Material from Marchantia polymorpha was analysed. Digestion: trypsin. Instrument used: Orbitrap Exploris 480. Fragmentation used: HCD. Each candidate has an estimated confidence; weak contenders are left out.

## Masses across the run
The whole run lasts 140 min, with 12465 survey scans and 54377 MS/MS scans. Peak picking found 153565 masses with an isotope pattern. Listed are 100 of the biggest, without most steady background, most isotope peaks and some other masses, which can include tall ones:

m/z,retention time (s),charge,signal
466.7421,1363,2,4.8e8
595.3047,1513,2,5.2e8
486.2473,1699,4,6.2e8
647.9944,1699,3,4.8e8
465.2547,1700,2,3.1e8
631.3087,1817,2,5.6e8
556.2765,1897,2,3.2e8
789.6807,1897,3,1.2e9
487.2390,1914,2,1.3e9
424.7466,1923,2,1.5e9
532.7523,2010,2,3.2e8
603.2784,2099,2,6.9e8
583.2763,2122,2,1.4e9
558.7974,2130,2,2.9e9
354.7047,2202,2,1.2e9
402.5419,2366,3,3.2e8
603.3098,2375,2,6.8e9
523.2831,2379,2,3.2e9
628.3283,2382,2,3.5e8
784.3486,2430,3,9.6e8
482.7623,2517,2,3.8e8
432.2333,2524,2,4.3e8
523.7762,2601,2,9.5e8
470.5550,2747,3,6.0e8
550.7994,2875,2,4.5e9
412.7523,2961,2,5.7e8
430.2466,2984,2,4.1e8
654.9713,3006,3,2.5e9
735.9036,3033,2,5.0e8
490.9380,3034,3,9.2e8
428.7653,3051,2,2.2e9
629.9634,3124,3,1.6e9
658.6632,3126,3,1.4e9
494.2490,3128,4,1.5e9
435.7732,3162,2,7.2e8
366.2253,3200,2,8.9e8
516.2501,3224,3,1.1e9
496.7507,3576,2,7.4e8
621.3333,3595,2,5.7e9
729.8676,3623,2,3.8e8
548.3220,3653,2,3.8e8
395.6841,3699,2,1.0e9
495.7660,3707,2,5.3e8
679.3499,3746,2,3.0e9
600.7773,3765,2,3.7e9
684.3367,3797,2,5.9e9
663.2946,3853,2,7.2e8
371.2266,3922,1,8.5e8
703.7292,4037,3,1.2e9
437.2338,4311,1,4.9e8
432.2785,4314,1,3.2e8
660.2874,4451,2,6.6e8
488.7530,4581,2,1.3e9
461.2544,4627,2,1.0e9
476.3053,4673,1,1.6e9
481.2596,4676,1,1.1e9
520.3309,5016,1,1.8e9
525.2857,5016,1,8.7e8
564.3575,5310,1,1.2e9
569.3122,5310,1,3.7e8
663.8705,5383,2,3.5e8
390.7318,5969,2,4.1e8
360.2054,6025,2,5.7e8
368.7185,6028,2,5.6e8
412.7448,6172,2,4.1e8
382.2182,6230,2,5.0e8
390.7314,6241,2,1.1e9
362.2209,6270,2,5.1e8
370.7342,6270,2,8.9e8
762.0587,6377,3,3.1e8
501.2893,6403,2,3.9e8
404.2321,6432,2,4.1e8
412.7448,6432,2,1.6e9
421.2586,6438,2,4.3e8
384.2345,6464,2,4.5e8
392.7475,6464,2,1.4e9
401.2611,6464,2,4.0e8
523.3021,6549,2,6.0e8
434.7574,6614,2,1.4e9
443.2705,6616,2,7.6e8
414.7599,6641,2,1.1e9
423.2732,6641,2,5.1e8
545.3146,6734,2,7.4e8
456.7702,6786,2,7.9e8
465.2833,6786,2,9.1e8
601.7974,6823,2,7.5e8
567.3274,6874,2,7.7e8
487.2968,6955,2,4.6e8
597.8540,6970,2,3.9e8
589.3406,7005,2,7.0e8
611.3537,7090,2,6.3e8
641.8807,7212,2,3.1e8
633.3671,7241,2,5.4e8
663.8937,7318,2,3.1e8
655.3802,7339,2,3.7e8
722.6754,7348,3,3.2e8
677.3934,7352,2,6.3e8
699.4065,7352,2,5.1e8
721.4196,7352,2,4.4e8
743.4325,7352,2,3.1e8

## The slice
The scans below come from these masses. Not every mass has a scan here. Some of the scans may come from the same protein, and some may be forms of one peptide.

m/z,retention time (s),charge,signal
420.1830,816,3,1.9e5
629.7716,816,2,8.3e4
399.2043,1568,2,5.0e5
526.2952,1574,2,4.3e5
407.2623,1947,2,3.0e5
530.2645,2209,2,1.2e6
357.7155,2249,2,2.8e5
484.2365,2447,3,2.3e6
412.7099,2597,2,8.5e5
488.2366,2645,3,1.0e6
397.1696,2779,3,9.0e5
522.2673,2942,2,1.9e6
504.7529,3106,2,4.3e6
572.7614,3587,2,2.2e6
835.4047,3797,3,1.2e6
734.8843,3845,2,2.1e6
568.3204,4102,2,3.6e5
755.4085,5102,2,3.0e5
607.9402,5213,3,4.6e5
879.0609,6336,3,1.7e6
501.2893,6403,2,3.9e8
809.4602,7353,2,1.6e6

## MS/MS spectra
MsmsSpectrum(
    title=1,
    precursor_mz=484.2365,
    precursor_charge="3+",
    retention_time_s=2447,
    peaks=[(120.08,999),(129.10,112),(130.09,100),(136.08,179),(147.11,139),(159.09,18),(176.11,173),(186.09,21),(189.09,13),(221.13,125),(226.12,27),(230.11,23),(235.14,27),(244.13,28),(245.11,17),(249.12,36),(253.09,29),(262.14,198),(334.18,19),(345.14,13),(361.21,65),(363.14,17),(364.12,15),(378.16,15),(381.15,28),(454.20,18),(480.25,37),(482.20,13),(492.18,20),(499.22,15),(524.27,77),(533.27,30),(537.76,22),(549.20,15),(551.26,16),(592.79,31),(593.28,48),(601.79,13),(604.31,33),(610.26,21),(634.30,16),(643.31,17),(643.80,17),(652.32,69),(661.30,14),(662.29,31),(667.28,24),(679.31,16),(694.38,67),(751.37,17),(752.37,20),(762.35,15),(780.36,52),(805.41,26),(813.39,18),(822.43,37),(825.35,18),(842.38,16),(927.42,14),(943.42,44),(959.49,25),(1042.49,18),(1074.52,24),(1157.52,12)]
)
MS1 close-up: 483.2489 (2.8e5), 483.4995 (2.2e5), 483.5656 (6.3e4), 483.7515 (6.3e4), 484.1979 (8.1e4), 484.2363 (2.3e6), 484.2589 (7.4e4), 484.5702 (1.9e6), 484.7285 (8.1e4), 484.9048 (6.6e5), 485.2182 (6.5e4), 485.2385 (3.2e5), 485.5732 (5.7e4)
Ions assigned:
  120.08 imm(F)
  129.10 y1-H2O
  130.09 y1-NH3
  136.08 imm(Y)
  147.11 y1
  221.13 a2
  230.11 internal-TQ
  244.13 y2-H2O
  245.11 y2-NH3
  249.12 b2
  253.09 internal-DH
  262.14 y2
  334.18 internal-GIY
  345.14 internal-TQD
  361.21 y3
  378.16 internal-YVD
  381.15 internal-QDH
  480.25 y8^2
  482.20 internal-TQDH
  524.27 y4
  537.76 y9^2
  592.79 y10-H2O^2
  593.28 y10-NH3^2
  601.79 y10^2
  643.31 y11-H2O^2
  652.32 y11^2
  694.38 y6
  805.41 y7-NH3
  822.43 y7
  927.42 b8
  959.49 y8
  1074.52 y9
Potential peptides:
#1 FTQDHQGIYVDK [confident, 99%]
Protein: CBM20 domain-containing protein (AXG93_4295s1460, A0A176WC31)

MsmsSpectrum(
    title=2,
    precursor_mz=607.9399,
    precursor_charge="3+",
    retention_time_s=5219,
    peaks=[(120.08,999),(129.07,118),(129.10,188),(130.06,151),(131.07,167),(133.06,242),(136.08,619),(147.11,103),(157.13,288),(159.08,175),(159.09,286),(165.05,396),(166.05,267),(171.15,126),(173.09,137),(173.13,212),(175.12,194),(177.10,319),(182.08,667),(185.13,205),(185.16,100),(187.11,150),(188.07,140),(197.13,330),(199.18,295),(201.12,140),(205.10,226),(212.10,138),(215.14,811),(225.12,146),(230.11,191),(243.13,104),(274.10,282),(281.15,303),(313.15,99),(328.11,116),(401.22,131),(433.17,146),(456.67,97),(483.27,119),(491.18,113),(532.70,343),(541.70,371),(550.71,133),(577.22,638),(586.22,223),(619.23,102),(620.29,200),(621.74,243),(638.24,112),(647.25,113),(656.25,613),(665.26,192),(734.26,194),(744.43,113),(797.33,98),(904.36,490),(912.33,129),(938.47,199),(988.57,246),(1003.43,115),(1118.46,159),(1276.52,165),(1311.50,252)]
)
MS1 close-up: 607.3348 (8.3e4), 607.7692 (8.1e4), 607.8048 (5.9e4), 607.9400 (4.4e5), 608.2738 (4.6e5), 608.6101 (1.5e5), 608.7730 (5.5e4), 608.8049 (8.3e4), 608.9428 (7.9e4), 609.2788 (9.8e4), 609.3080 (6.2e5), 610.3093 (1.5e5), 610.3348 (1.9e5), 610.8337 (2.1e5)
Ions assigned:
  120.08 imm(F)
  129.10 y1-H2O
  147.11 y1
  215.14 a2
  225.12 b2-H2O
  243.13 b2
  274.10 internal-SAD
  433.17 y3
  619.23 y5
  734.26 y6
  904.36 y8
  1003.43 y9
  1118.46 y10
  1276.52 y12
Potential peptides:
#1 EIGFVSADVGLDADHC[Methylthio]K [confident, 99%]
Protein: S-adenosylmethionine synthase (MARPO_0657s0001, A0A2R6VYI4)

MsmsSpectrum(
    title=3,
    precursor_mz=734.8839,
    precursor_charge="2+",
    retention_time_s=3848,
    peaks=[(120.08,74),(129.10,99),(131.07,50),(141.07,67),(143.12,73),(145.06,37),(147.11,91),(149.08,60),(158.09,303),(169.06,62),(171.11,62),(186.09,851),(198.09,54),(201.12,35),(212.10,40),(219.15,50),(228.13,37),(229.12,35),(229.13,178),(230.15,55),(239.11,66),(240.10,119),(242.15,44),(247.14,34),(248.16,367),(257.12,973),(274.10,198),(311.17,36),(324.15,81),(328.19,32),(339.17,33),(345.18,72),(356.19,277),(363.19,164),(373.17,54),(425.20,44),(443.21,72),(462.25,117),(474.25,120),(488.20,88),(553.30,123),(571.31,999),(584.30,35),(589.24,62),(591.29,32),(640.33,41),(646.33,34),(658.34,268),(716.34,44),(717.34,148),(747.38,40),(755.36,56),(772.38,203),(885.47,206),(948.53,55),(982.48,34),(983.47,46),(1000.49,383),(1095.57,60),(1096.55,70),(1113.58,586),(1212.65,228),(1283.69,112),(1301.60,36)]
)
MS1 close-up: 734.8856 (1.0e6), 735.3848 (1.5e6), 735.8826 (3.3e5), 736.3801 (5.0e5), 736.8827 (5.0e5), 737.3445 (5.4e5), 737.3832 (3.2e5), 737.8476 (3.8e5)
Ions assigned:
  129.10 y1-H2O
  143.12 internal-AV-CO
  147.11 y1
  158.09 a2
  169.06 b2-NH3
  171.11 internal-AV
  186.09 b2
  201.12 internal-LD-CO
  228.13 internal-LN
  229.12 internal-LD
  229.13 a3
  230.15 y2-H2O
  239.11 b3-H2O
  240.10 b3-NH3
  242.15 internal-AAV
  248.16 y2
  257.12 b3
  324.15 internal-PPE
  339.17 b4-NH3
  356.19 b4
  425.20 internal-PPET
  474.25 y4
  553.30 y5-H2O
  571.31 y5
  584.30 b6
  640.33 y6-H2O
  658.34 y6
  755.36 y7-NH3
  772.38 y7
  885.47 y8
  982.48 y9-H2O
  983.47 y9-NH3
  1000.49 y9
  1095.57 y10-H2O
  1096.55 y10-NH3
  1113.58 y10
  1212.65 y11
  1283.69 y12
Potential peptides:
#1 NAAVLDLNSPPETK [confident, 99%]
Protein: Calcyclin-binding protein (AXG93_1593s1530, A0A176WMU5)

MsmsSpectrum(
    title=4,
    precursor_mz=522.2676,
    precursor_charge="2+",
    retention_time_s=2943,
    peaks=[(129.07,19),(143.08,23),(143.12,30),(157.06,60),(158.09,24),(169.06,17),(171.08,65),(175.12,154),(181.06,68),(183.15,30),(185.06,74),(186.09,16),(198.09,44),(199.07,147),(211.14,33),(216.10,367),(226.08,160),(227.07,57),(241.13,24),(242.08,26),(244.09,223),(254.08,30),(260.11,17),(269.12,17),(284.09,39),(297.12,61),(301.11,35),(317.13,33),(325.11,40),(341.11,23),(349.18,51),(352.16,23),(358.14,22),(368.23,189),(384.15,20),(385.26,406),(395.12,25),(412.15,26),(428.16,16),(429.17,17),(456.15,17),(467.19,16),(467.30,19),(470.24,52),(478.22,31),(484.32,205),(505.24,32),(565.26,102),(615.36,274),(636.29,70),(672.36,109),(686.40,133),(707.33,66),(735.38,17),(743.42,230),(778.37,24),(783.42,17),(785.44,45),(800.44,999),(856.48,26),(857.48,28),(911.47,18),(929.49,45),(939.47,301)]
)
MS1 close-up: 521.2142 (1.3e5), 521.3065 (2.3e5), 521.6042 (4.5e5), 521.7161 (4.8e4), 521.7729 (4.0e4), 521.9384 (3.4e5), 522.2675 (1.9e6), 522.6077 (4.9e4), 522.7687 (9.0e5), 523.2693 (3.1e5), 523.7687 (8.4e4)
Ions assigned:
  129.07 internal-GA
  158.09 y1-NH3
  175.12 y1
  183.15 internal-PI-CO
  186.09 internal-GGA
  211.14 internal-PI
  216.10 a2
  226.08 b2-H2O
  227.07 b2-NH3
  244.09 b2
  260.11 internal-GAM
  284.09 b3-NH3
  301.11 b3
  317.13 internal-GGAM
  341.11 b4-NH3
  358.14 b4
  368.23 y3-NH3
  385.26 y3
  412.15 b5-NH3
  429.17 b5
  467.30 y4-NH3
  484.32 y4
  615.36 y5
  686.40 y6
  743.42 y7
  783.42 y8-NH3
  800.44 y8
  911.47 y9-H2O
  929.49 y9
Potential peptides:
#1 NEGGAMVPIR [confident, 99%]
Protein: S-adenosylmethionine synthase (MARPO_0657s0001, A0A2R6VYI4)

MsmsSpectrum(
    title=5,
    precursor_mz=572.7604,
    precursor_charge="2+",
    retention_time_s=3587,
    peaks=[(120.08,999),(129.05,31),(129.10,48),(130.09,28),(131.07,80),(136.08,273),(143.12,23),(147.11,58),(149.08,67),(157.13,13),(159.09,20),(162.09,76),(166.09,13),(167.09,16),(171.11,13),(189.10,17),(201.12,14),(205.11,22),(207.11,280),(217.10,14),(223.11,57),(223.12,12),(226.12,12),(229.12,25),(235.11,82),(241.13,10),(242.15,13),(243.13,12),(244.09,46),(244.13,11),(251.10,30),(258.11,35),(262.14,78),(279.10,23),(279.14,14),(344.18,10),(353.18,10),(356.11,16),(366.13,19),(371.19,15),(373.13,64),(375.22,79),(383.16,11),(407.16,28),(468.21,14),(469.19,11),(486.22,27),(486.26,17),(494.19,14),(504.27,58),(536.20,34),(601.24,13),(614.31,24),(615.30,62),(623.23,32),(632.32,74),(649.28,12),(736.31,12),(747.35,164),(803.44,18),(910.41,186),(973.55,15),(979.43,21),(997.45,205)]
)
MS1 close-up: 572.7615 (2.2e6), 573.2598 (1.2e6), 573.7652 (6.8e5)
Ions assigned:
  120.08 imm(F)
  129.10 y1-H2O
  130.09 y1-NH3
  136.08 imm(Y)
  147.11 y1
  201.12 internal-LD-CO
  207.11 a2
  217.10 b2-H2O
  223.11 internal-SY-CO
  229.12 internal-LD
  235.11 b2
  243.13 internal-EL
  244.09 internal-DQ
  244.13 y2-H2O
  251.10 internal-SY
  258.11 internal-QE
  262.14 y2
  279.10 internal-YD
  353.18 internal-QEL-H2O
  366.13 internal-SYD
  371.19 internal-QEL
  373.13 internal-DQE
  375.22 y3
  407.16 internal-YDQ
  486.22 internal-DQEL
  486.26 y4-H2O
  494.19 internal-SYDQ
  504.27 y4
  536.20 internal-YDQE
  614.31 y5-H2O
  615.30 y5-NH3
  632.32 y5
  747.35 y6
  910.41 y7
  979.43 y8-H2O
  997.45 y8
Potential peptides:
#1 FSYDQELDK [confident, 99%]
Protein: Calcyclin-binding protein (AXG93_1593s1530, A0A176WMU5)

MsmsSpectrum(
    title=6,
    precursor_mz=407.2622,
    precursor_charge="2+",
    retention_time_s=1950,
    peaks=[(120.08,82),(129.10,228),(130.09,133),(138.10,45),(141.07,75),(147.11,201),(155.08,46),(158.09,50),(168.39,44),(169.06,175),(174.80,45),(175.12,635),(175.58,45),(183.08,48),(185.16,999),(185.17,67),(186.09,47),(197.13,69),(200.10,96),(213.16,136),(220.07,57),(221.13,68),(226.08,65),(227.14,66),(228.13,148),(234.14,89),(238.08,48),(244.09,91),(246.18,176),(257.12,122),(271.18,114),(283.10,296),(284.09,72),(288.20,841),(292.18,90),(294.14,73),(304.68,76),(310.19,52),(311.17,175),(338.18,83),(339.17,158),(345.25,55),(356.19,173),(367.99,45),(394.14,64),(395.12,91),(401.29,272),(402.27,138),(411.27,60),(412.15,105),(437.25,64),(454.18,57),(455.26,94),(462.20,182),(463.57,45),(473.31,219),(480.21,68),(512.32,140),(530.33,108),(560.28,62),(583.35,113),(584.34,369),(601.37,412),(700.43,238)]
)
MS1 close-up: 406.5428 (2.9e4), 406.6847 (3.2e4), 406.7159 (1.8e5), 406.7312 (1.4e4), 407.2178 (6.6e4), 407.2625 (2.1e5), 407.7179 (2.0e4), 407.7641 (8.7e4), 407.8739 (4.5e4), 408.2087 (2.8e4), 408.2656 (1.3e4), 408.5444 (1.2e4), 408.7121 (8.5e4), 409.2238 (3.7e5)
Ions assigned:
  158.09 y1-NH3
  175.12 y1
  185.16 a2
  213.16 b2
  271.18 y2-NH3
  288.20 y2
  292.18 y5-H2O^2
  401.29 y3
  512.32 y4-H2O
  530.33 y4
  583.35 y5-H2O
  584.34 y5-NH3
  601.37 y5
  700.43 y6
Potential peptides:
#1 IVAELLR [tentative, 50%]
#2 LVAELIR [tentative, 50%]
Protein: Cytochrome P450 (AXG93_2619s1060, A0A176VKZ9)

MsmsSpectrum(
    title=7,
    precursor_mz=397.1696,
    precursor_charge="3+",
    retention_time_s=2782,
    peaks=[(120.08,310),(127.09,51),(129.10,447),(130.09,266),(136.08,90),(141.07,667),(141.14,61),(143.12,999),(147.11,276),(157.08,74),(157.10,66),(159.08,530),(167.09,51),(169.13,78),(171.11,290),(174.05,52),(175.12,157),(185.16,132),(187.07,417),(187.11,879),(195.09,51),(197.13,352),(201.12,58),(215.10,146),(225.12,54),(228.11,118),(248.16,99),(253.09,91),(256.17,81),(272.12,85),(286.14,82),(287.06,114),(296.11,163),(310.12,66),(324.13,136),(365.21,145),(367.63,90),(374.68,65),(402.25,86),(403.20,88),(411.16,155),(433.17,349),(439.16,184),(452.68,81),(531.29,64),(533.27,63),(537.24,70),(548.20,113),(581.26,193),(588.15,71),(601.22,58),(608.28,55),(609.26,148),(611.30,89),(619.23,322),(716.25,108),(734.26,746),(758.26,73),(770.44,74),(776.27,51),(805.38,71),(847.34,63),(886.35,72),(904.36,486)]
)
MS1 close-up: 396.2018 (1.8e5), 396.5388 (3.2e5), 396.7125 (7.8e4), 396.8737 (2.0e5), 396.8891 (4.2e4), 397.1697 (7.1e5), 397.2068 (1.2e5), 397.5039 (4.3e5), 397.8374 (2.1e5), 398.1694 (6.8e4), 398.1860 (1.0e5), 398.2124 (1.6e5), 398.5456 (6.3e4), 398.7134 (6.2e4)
Compared with scan 2, this peptide measures about 632.31 Da lighter. Shared peaks include that scan's y1, y3, y5, y6 and y8.
Ions assigned:
  129.10 y1-H2O
  130.09 y1-NH3
  147.11 y1
  159.08 a2
  187.07 b2
  272.12 internal-DVG
  286.14 b3
  296.11 y2
  310.12 y5^2
  324.13 internal-ADH
  367.63 y6^2
  433.17 y3
  439.16 internal-DADH
  452.68 y8^2
  548.20 y4
  601.22 y5-H2O
  619.23 y5
  716.25 y6-H2O
  734.26 y6
  847.34 y7
  886.35 y8-H2O
  904.36 y8
Potential peptides:
#1 ADVGLDADHC[Methylthio]K [confident, 99%]
Protein: S-adenosylmethionine synthase (MARPO_0657s0001, A0A2R6VYI4)

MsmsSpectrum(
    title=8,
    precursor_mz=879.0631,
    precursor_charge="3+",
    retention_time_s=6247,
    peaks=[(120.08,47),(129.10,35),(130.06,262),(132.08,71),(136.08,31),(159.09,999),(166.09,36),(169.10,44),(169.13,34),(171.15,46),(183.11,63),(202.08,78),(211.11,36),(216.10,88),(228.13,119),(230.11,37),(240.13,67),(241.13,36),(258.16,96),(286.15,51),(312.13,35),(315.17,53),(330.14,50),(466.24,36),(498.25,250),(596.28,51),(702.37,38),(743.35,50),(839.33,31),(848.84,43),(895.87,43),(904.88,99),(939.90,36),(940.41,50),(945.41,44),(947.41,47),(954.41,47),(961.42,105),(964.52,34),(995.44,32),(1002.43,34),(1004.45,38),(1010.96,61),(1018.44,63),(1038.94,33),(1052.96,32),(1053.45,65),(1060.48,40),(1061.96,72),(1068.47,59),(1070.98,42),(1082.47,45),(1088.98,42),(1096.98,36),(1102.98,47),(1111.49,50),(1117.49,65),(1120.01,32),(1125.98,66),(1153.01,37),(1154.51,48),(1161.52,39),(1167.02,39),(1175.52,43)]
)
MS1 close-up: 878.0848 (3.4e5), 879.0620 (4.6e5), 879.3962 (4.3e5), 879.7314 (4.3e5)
Ions assigned: nothing assigned
Potential peptides: no confident match

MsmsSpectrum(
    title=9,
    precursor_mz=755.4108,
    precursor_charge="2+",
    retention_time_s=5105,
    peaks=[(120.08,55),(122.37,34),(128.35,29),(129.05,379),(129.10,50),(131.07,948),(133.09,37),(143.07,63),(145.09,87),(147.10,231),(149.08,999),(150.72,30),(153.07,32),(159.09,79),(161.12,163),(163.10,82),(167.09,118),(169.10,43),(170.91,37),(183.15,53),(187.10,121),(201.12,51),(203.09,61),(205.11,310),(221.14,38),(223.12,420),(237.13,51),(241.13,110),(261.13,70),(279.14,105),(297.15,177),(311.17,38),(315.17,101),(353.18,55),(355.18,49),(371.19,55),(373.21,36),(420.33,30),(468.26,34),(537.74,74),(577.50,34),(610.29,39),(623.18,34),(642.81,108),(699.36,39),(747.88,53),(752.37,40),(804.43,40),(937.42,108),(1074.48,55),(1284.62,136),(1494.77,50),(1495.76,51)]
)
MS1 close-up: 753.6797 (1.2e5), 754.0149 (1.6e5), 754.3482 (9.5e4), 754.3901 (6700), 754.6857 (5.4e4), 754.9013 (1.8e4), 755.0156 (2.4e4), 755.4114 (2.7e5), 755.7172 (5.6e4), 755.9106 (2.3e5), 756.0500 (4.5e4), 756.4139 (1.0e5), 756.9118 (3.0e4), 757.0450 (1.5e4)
Ions assigned: nothing assigned
Potential peptides: none found

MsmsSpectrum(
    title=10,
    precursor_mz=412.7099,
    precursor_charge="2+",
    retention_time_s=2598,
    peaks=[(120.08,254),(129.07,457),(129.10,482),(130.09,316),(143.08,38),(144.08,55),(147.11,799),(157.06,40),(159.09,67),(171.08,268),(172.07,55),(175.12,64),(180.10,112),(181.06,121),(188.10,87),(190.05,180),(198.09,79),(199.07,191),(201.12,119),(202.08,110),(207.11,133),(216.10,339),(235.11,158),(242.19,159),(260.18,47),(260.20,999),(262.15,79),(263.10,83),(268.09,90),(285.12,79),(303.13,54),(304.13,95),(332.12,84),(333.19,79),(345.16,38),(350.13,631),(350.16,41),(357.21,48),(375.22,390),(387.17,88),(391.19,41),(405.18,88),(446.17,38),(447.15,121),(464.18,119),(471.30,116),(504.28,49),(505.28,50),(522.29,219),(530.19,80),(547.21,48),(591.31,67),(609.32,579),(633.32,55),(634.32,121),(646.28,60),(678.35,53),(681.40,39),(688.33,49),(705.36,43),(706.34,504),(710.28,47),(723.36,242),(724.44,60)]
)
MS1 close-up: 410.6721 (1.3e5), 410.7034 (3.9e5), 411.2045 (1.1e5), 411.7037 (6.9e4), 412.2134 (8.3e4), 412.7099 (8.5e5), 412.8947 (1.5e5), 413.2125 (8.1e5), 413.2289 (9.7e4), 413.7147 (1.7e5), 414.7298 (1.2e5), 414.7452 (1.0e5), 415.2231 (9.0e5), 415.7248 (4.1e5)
Ions assigned:
  120.08 imm(F)
  129.10 y1-H2O
  130.09 y1-NH3
  147.11 y1
  188.10 a2
  198.09 b2-H2O
  199.07 b2-NH3
  202.08 internal-NS
  207.11 internal-SF-CO
  216.10 b2
  235.11 internal-SF
  242.19 y2-H2O
  260.20 y2
  263.10 internal-FD
  285.12 b3-H2O
  303.13 b3
  332.12 internal-SFD-H2O
  350.13 internal-SFD
  357.21 y3-H2O
  375.22 y3
  464.18 internal-NSFD
  504.28 y4-H2O
  522.29 y4
  547.21 b5-H2O
  591.31 y5-H2O
  609.32 y5
  705.36 y6-H2O
  706.34 y6-NH3
  723.36 y6
Potential peptides:
#1 TNSFDLK [confident, 99%]
Protein: Calcyclin-binding protein (AXG93_1593s1530, A0A176WMU5)

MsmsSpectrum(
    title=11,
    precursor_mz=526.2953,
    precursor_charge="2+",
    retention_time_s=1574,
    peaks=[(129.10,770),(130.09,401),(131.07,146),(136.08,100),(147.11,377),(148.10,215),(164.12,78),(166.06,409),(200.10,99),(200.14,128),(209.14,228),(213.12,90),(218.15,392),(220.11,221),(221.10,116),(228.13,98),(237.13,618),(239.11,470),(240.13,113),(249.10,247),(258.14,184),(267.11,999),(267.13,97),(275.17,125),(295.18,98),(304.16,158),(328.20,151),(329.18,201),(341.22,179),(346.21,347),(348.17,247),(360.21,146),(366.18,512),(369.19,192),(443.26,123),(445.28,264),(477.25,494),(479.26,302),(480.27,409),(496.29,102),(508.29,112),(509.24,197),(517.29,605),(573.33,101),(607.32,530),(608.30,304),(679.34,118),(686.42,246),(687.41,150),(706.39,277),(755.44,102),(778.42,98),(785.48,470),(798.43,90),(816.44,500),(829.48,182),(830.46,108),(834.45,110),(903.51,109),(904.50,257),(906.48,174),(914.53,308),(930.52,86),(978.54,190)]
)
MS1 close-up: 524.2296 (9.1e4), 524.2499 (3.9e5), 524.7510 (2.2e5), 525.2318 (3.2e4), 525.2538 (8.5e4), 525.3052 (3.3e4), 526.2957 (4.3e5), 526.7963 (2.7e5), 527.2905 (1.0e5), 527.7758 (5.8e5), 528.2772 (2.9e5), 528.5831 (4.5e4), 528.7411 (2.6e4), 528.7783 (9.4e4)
Ions assigned:
  129.10 y1-H2O
  130.09 y1-NH3
  147.11 y1
  200.10 internal-QA
  200.14 y2-H2O
  218.15 y2
  228.13 internal-QV
  239.11 a2
  240.13 b4^2
  249.10 b2-H2O
  267.11 b2
  304.16 b5^2
  328.20 y3-H2O
  329.18 y3-NH3
  341.22 internal-VIQ
  346.21 y3
  348.17 b3-H2O
  366.18 b3
  445.28 y4
  479.26 b4
  517.29 precursor-H2O^2
  573.33 y5
  607.32 b5
  686.42 y6
  706.39 b6
  785.48 y7
  816.44 b7-H2O
  834.45 b7
  914.53 y8
Potential peptides:
#1 HEVIQVQAK [confident, 99%]
Protein: peptidylprolyl isomerase (AXG93_1468s1000, A0A176W5K0)

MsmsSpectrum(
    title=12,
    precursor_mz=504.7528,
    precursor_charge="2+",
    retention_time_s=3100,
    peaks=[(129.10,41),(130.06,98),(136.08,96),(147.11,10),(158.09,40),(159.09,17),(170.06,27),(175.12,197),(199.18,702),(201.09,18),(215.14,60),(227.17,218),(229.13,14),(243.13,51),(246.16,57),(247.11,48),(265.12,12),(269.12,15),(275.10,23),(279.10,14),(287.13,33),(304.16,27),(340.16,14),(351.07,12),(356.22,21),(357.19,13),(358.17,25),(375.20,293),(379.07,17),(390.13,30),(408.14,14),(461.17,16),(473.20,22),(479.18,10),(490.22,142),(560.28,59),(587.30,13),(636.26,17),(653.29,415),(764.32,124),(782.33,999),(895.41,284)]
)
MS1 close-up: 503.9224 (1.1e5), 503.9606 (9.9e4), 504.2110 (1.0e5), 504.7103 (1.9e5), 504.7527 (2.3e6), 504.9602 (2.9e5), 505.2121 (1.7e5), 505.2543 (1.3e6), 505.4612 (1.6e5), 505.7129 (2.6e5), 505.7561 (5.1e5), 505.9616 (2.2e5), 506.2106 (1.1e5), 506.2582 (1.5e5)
Ions assigned:
  136.08 imm(Y)
  158.09 y1-NH3
  175.12 y1
  199.18 a2
  201.09 internal-AE
  215.14 internal-LE-CO
  227.17 b2
  243.13 internal-LE
  279.10 internal-YD
  287.13 y2-NH3
  304.16 y2
  356.22 b3
  357.19 y3-H2O
  358.17 y3-NH3
  375.20 y3
  390.13 internal-EYD-H2O
  408.14 internal-EYD
  473.20 y4-NH3
  479.18 internal-EYDA
  490.22 y4
  636.26 y5-NH3
  653.29 y5
  764.32 y6-H2O
  782.33 y6
  895.41 y7
Potential peptides:
#1 LLEYDAER [confident, 99%]
Protein: PUA domain-containing protein (Mp_4g12650, A0AAF6B991)

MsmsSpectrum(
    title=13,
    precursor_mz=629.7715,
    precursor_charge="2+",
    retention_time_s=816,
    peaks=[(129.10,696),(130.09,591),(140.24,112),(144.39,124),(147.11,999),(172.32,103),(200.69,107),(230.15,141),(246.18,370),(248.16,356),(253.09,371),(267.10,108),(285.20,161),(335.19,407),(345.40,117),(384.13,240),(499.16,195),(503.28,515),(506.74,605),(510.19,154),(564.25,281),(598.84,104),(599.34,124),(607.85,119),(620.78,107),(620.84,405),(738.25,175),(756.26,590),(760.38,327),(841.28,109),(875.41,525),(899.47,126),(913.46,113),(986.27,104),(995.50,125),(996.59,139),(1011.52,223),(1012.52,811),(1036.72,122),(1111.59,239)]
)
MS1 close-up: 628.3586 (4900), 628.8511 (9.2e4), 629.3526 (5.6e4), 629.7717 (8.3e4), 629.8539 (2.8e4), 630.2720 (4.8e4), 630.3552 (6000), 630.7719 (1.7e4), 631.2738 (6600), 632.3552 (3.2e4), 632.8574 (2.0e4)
Ions assigned:
  129.10 y1-H2O
  130.09 y1-NH3
  147.11 y1
  230.15 y2-H2O
  248.16 y2
  253.09 internal-DH
  335.19 y3
  384.13 b3
  499.16 b4
  503.28 y5
  506.74 y9^2
  510.19 internal-HDEQ
  564.25 y10^2
  738.25 b6-H2O
  756.26 b6
  760.38 y7
  875.41 y8
Potential peptides:
#1 MDHDEQPASTK [confident, 99%]
Protein: 26S proteasome non-ATPase regulatory subunit 2 homolog (AXG93_1513s1070, A0A176WAY2)

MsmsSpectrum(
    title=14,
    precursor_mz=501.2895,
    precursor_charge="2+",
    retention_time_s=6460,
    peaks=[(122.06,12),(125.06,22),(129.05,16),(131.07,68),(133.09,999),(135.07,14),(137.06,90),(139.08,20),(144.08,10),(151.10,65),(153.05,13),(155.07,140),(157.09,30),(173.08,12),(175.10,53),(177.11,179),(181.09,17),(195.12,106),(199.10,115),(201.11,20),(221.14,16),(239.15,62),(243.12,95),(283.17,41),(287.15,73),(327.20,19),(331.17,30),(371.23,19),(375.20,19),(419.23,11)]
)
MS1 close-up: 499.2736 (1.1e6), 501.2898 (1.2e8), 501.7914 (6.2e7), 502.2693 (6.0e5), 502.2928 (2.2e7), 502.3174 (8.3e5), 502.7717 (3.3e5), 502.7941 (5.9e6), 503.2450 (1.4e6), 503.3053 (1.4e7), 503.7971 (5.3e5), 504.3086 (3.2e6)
Ions assigned: nothing assigned
Potential peptides: none found

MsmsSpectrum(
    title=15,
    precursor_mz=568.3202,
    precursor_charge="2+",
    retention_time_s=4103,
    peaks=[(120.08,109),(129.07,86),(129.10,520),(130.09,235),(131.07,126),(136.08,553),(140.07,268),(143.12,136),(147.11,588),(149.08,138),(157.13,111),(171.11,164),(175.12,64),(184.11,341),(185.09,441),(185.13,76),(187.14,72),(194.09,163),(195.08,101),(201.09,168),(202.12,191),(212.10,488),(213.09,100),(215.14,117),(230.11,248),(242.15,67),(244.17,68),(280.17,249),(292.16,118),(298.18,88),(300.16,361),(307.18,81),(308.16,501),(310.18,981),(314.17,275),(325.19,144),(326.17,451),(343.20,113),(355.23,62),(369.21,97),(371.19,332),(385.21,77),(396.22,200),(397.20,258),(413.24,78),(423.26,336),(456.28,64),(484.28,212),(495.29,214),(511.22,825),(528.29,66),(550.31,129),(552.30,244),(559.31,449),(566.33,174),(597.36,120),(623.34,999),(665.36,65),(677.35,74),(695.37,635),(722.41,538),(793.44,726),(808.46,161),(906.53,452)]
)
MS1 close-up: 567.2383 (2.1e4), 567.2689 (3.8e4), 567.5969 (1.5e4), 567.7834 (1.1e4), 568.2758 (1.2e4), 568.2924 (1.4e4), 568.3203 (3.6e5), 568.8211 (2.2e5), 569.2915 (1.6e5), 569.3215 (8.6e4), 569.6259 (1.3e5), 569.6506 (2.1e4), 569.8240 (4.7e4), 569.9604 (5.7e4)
Ions assigned:
  129.10 y1-H2O
  130.09 y1-NH3
  136.08 imm(Y)
  143.12 internal-AV-CO
  147.11 y1
  157.13 internal-LA-CO
  171.11 internal-AV
  185.13 internal-LA
  187.14 internal-TL-CO
  201.09 internal-AE
  202.12 a2
  212.10 b2-H2O
  213.09 b2-NH3
  215.14 internal-TL
  230.11 b2
  242.15 internal-AVA
  292.16 y2-H2O
  300.16 internal-VAE
  310.18 y2
  314.17 internal-AEI
  325.19 b3-H2O
  326.17 b3-NH3
  343.20 b3
  355.23 internal-LAVA
  371.19 internal-AVAE
  396.22 b4-H2O
  397.20 b4-NH3
  413.24 internal-VAEI
  423.26 y3
  495.29 b5-H2O
  552.30 y4
  559.31 precursor-H2O^2
  566.33 b6-H2O
  623.34 y5
  695.37 b7-H2O
  722.41 y6
  793.44 y7
  808.46 b8-H2O
  906.53 y8
Potential peptides:
#1 QTLAVAEIYK [confident, 99%]
Protein: peptidylprolyl isomerase (AXG93_1468s1000, A0A176W5K0)

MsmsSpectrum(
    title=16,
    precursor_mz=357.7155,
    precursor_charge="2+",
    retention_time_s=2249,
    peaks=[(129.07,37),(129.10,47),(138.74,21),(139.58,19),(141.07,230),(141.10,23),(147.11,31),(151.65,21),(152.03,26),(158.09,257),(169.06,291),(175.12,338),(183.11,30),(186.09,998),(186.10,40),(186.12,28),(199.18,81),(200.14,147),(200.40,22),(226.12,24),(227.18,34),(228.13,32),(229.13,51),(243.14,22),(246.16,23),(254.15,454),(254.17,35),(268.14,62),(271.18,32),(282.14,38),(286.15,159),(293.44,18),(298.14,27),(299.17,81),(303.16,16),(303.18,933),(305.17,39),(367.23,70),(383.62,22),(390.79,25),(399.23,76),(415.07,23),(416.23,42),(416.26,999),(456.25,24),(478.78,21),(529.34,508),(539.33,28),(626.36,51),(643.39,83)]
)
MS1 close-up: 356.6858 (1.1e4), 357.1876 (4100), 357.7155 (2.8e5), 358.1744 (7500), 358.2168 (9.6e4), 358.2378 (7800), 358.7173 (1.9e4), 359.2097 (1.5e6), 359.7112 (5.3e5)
Ions assigned:
  129.07 b2
  158.09 a3
  175.12 y1
  186.09 b3
  199.18 internal-LL-CO
  227.18 internal-LL
  228.13 internal-GGL
  271.18 a4
  286.15 y2-NH3
  299.17 b4
  303.18 y2
  399.23 y3-NH3
  416.26 y3
  529.34 y4
  626.36 y6-NH3
  643.39 y6
Potential peptides:
#1 AGGLLQR [confident, 99%]
Protein: Uncharacterized protein (AXG93_436s1100, A0A176VD90)

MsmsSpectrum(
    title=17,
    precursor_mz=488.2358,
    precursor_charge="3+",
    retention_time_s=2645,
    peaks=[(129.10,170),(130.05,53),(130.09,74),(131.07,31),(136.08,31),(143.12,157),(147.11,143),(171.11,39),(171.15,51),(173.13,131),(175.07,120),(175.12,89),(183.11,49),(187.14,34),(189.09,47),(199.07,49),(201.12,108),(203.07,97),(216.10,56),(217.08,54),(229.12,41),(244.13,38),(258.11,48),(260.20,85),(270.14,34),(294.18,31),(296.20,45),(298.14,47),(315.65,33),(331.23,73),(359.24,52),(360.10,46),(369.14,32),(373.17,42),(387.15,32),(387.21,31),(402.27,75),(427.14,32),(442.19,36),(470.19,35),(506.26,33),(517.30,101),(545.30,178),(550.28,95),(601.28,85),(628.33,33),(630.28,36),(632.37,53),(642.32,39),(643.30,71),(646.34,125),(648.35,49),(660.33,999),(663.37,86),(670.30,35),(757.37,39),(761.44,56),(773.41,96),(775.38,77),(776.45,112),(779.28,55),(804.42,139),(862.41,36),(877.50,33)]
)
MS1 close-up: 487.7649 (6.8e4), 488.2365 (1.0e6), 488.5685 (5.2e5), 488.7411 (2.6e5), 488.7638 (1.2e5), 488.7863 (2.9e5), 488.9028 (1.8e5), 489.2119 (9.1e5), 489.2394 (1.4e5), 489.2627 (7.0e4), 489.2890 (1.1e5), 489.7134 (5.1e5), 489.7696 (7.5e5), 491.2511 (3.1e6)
Ions assigned:
  129.10 y1-H2O
  130.09 y1-NH3
  147.11 y1
  244.13 b2
  258.11 internal-DAA
  260.20 y2
  331.23 y3
  360.10 internal-DED
  373.17 b3
  387.15 internal-EDAA
  402.27 y4
  470.19 b4-H2O
  517.30 y5
  601.28 b5
  628.33 y6-H2O
  646.34 y6
  670.30 b6-H2O
  757.37 y7-H2O
  775.38 y7
  862.41 y8
Potential peptides:
#1 KDEDLSEEDAALK [confident, 99%]
Protein: 26S proteasome non-ATPase regulatory subunit 2 homolog (AXG93_1513s1070, A0A176WAY2)

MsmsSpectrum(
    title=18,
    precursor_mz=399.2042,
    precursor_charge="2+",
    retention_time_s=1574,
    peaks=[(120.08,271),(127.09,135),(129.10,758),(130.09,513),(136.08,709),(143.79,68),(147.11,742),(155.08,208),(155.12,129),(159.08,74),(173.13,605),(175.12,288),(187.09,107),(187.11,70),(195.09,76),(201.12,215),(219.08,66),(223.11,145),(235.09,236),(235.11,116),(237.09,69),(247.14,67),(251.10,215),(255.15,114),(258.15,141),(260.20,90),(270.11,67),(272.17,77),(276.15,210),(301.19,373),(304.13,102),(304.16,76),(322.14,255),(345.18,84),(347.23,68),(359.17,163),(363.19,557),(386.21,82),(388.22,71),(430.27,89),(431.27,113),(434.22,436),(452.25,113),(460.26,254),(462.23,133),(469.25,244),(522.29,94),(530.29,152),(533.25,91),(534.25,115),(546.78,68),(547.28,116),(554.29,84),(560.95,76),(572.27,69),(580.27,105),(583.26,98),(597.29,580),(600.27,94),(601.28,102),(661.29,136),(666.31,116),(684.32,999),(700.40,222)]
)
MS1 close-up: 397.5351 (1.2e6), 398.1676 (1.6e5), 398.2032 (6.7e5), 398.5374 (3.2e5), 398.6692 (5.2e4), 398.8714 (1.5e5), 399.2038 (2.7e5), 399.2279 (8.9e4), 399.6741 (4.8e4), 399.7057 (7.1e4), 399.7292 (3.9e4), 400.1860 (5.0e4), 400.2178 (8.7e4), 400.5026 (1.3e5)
Ions assigned:
  129.10 y1-H2O
  130.09 y1-NH3
  136.08 imm(Y)
  147.11 y1
  159.08 internal-AS
  173.13 a2
  201.12 b2
  223.11 internal-SY-CO
  235.11 internal-YA
  251.10 internal-SY
  258.15 y2-H2O
  276.15 y2
  304.13 internal-SYA-H2O
  322.14 internal-SYA
  345.18 y3-H2O
  363.19 y3
  434.22 y4
  597.29 y5
  666.31 y6-H2O
  684.32 y6
Potential peptides:
#1 LSYASEK [confident, 99%]
Protein: Protein translocase subunit SecA (Mp_5g09750, A0AAF6BGP6)

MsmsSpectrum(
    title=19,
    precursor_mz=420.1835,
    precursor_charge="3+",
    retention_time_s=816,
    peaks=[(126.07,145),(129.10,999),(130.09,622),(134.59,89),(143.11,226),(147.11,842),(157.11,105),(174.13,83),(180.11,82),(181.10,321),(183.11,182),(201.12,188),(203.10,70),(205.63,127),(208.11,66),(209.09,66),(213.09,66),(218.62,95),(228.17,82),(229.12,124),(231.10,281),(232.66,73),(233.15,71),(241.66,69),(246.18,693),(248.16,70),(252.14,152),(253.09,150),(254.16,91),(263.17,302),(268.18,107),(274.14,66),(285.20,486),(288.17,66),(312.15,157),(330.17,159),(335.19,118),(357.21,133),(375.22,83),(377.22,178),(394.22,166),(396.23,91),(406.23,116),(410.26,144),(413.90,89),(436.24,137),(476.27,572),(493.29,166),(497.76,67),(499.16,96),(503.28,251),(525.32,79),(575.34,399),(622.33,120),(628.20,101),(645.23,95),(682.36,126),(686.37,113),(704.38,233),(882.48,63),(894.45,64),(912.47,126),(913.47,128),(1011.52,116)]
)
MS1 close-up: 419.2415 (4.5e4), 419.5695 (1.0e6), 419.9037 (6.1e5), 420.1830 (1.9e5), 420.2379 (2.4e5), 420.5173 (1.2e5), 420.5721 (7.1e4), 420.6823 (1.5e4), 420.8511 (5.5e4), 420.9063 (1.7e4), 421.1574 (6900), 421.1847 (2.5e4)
The same neutral mass as scan 13, at another charge and at about the same time. Recurring here: that scan's b4, y1, y2, y3 and y5.
Ions assigned:
  129.10 y1-H2O
  130.09 y1-NH3
  147.11 y1
  248.16 y2
  252.14 y5^2
  335.19 y3
  406.23 y4
  499.16 b4
  503.28 y5
  628.20 b5
Potential peptides:
#1 MDHDEQPASTK [confident, 99%]
Protein: 26S proteasome non-ATPase regulatory subunit 2 homolog (AXG93_1513s1070, A0A176WAY2)

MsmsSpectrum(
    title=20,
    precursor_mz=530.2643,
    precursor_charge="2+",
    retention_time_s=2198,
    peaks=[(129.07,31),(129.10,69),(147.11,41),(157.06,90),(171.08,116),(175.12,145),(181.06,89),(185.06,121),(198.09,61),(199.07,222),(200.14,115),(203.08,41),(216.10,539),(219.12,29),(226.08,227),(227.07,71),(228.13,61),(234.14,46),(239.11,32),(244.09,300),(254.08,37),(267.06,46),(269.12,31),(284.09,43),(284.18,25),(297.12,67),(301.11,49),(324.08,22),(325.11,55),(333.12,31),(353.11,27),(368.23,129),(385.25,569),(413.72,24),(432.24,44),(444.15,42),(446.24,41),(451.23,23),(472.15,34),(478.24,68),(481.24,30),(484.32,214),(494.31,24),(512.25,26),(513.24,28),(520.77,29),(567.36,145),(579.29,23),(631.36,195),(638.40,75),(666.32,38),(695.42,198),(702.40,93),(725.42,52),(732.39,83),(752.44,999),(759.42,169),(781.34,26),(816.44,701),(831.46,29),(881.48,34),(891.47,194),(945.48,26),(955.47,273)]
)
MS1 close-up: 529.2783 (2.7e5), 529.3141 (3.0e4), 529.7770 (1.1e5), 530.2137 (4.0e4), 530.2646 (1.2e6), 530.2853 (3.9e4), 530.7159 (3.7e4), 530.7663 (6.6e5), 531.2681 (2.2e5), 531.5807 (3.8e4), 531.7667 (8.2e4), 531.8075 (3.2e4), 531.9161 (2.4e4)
Relative to scan 4, this peptide measures about 15.99 Da heavier. Shared peaks include that scan's b2, b3, y1, y3 and y4. Moved by the same mass: scan 4's y5 to 631.36, y6 to 702.40, y7 to 759.42, y8 to 816.44, y9 to 945.48.
Ions assigned:
  129.07 internal-GA
  175.12 y1
  216.10 a2
  226.08 b2-H2O
  227.07 b2-NH3
  244.09 b2
  284.09 b3-NH3
  301.11 b3
  333.12 internal-GGAM[Oxidation]
  368.23 y3-NH3
  385.25 y3
  484.32 y4
  567.36 y5-CH4SO
  631.36 y5
  638.40 y6-CH4SO
  695.42 y7-CH4SO
  702.40 y6
  752.44 y8-CH4SO
  759.42 y7
  816.44 y8
  881.48 y9-CH4SO
  945.48 y9
Potential peptides:
#1 NEGGAM[Oxidation]VPIR [confident, 99%]
Protein: S-adenosylmethionine synthase (MARPO_0657s0001, A0A2R6VYI4)

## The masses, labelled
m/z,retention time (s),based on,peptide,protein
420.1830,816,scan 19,MDHDEQPASTK,26S proteasome non-ATPase regulatory subunit 2 homolog (A0A176WAY2)
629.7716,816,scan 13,MDHDEQPASTK,26S proteasome non-ATPase regulatory subunit 2 homolog (A0A176WAY2)
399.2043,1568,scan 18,LSYASEK,Protein translocase subunit SecA (A0AAF6BGP6)
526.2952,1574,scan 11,HEVIQVQAK,peptidylprolyl isomerase (A0A176W5K0)
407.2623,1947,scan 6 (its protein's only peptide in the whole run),IVAELLR (I or L uncertain),Cytochrome P450 (A0A176VKZ9) (rests on one peptide)
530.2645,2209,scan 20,NEGGAM[Oxidation]VPIR,S-adenosylmethionine synthase (A0A2R6VYI4)
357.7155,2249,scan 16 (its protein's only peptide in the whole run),AGGLLQR,Uncharacterized protein (A0A176VD90) (rests on one peptide)
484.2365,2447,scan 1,FTQDHQGIYVDK,CBM20 domain-containing protein (A0A176WC31)
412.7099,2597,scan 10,TNSFDLK,Calcyclin-binding protein (A0A176WMU5)
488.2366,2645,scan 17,KDEDLSEEDAALK,26S proteasome non-ATPase regulatory subunit 2 homolog (A0A176WAY2)
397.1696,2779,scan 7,ADVGLDADHC[Methylthio]K,S-adenosylmethionine synthase (A0A2R6VYI4)
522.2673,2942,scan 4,NEGGAMVPIR,S-adenosylmethionine synthase (A0A2R6VYI4)
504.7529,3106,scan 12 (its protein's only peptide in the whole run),LLEYDAER,PUA domain-containing protein (A0AAF6B991) (rests on one peptide)
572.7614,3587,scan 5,FSYDQELDK,Calcyclin-binding protein (A0A176WMU5)
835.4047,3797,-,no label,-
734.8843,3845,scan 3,NAAVLDLNSPPETK,Calcyclin-binding protein (A0A176WMU5)
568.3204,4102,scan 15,QTLAVAEIYK,peptidylprolyl isomerase (A0A176W5K0)
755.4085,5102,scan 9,no label,-
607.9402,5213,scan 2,EIGFVSADVGLDADHC[Methylthio]K,S-adenosylmethionine synthase (A0A2R6VYI4)
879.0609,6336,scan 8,no label,-
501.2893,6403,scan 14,"likely an ethoxylated polymer, one of a series 44.026 Da apart in neutral mass",-
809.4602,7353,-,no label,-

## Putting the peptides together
- Scans 2, 4, 7 and 20: 3 peptides of S-adenosylmethionine synthase (MARPO_0657s0001, A0A2R6VYI4). These scans cover residues 75-91 and 178-187 of its 393 residues.
- Scans 3, 5 and 10: 3 peptides of Calcyclin-binding protein (AXG93_1593s1530, A0A176WMU5). These scans cover residues 122-135, 172-180 and 201-207 of its 318 residues.
- Scans 11 and 15: 2 peptides of peptidylprolyl isomerase (AXG93_1468s1000, A0A176W5K0). These scans cover residues 397-405 and 482-491 of its 557 residues.
- Scans 13, 17 and 19: 2 peptides of 26S proteasome non-ATPase regulatory subunit 2 homolog (AXG93_1513s1070, A0A176WAY2). These scans cover residues 15-25 and 42-54 of its 1009 residues.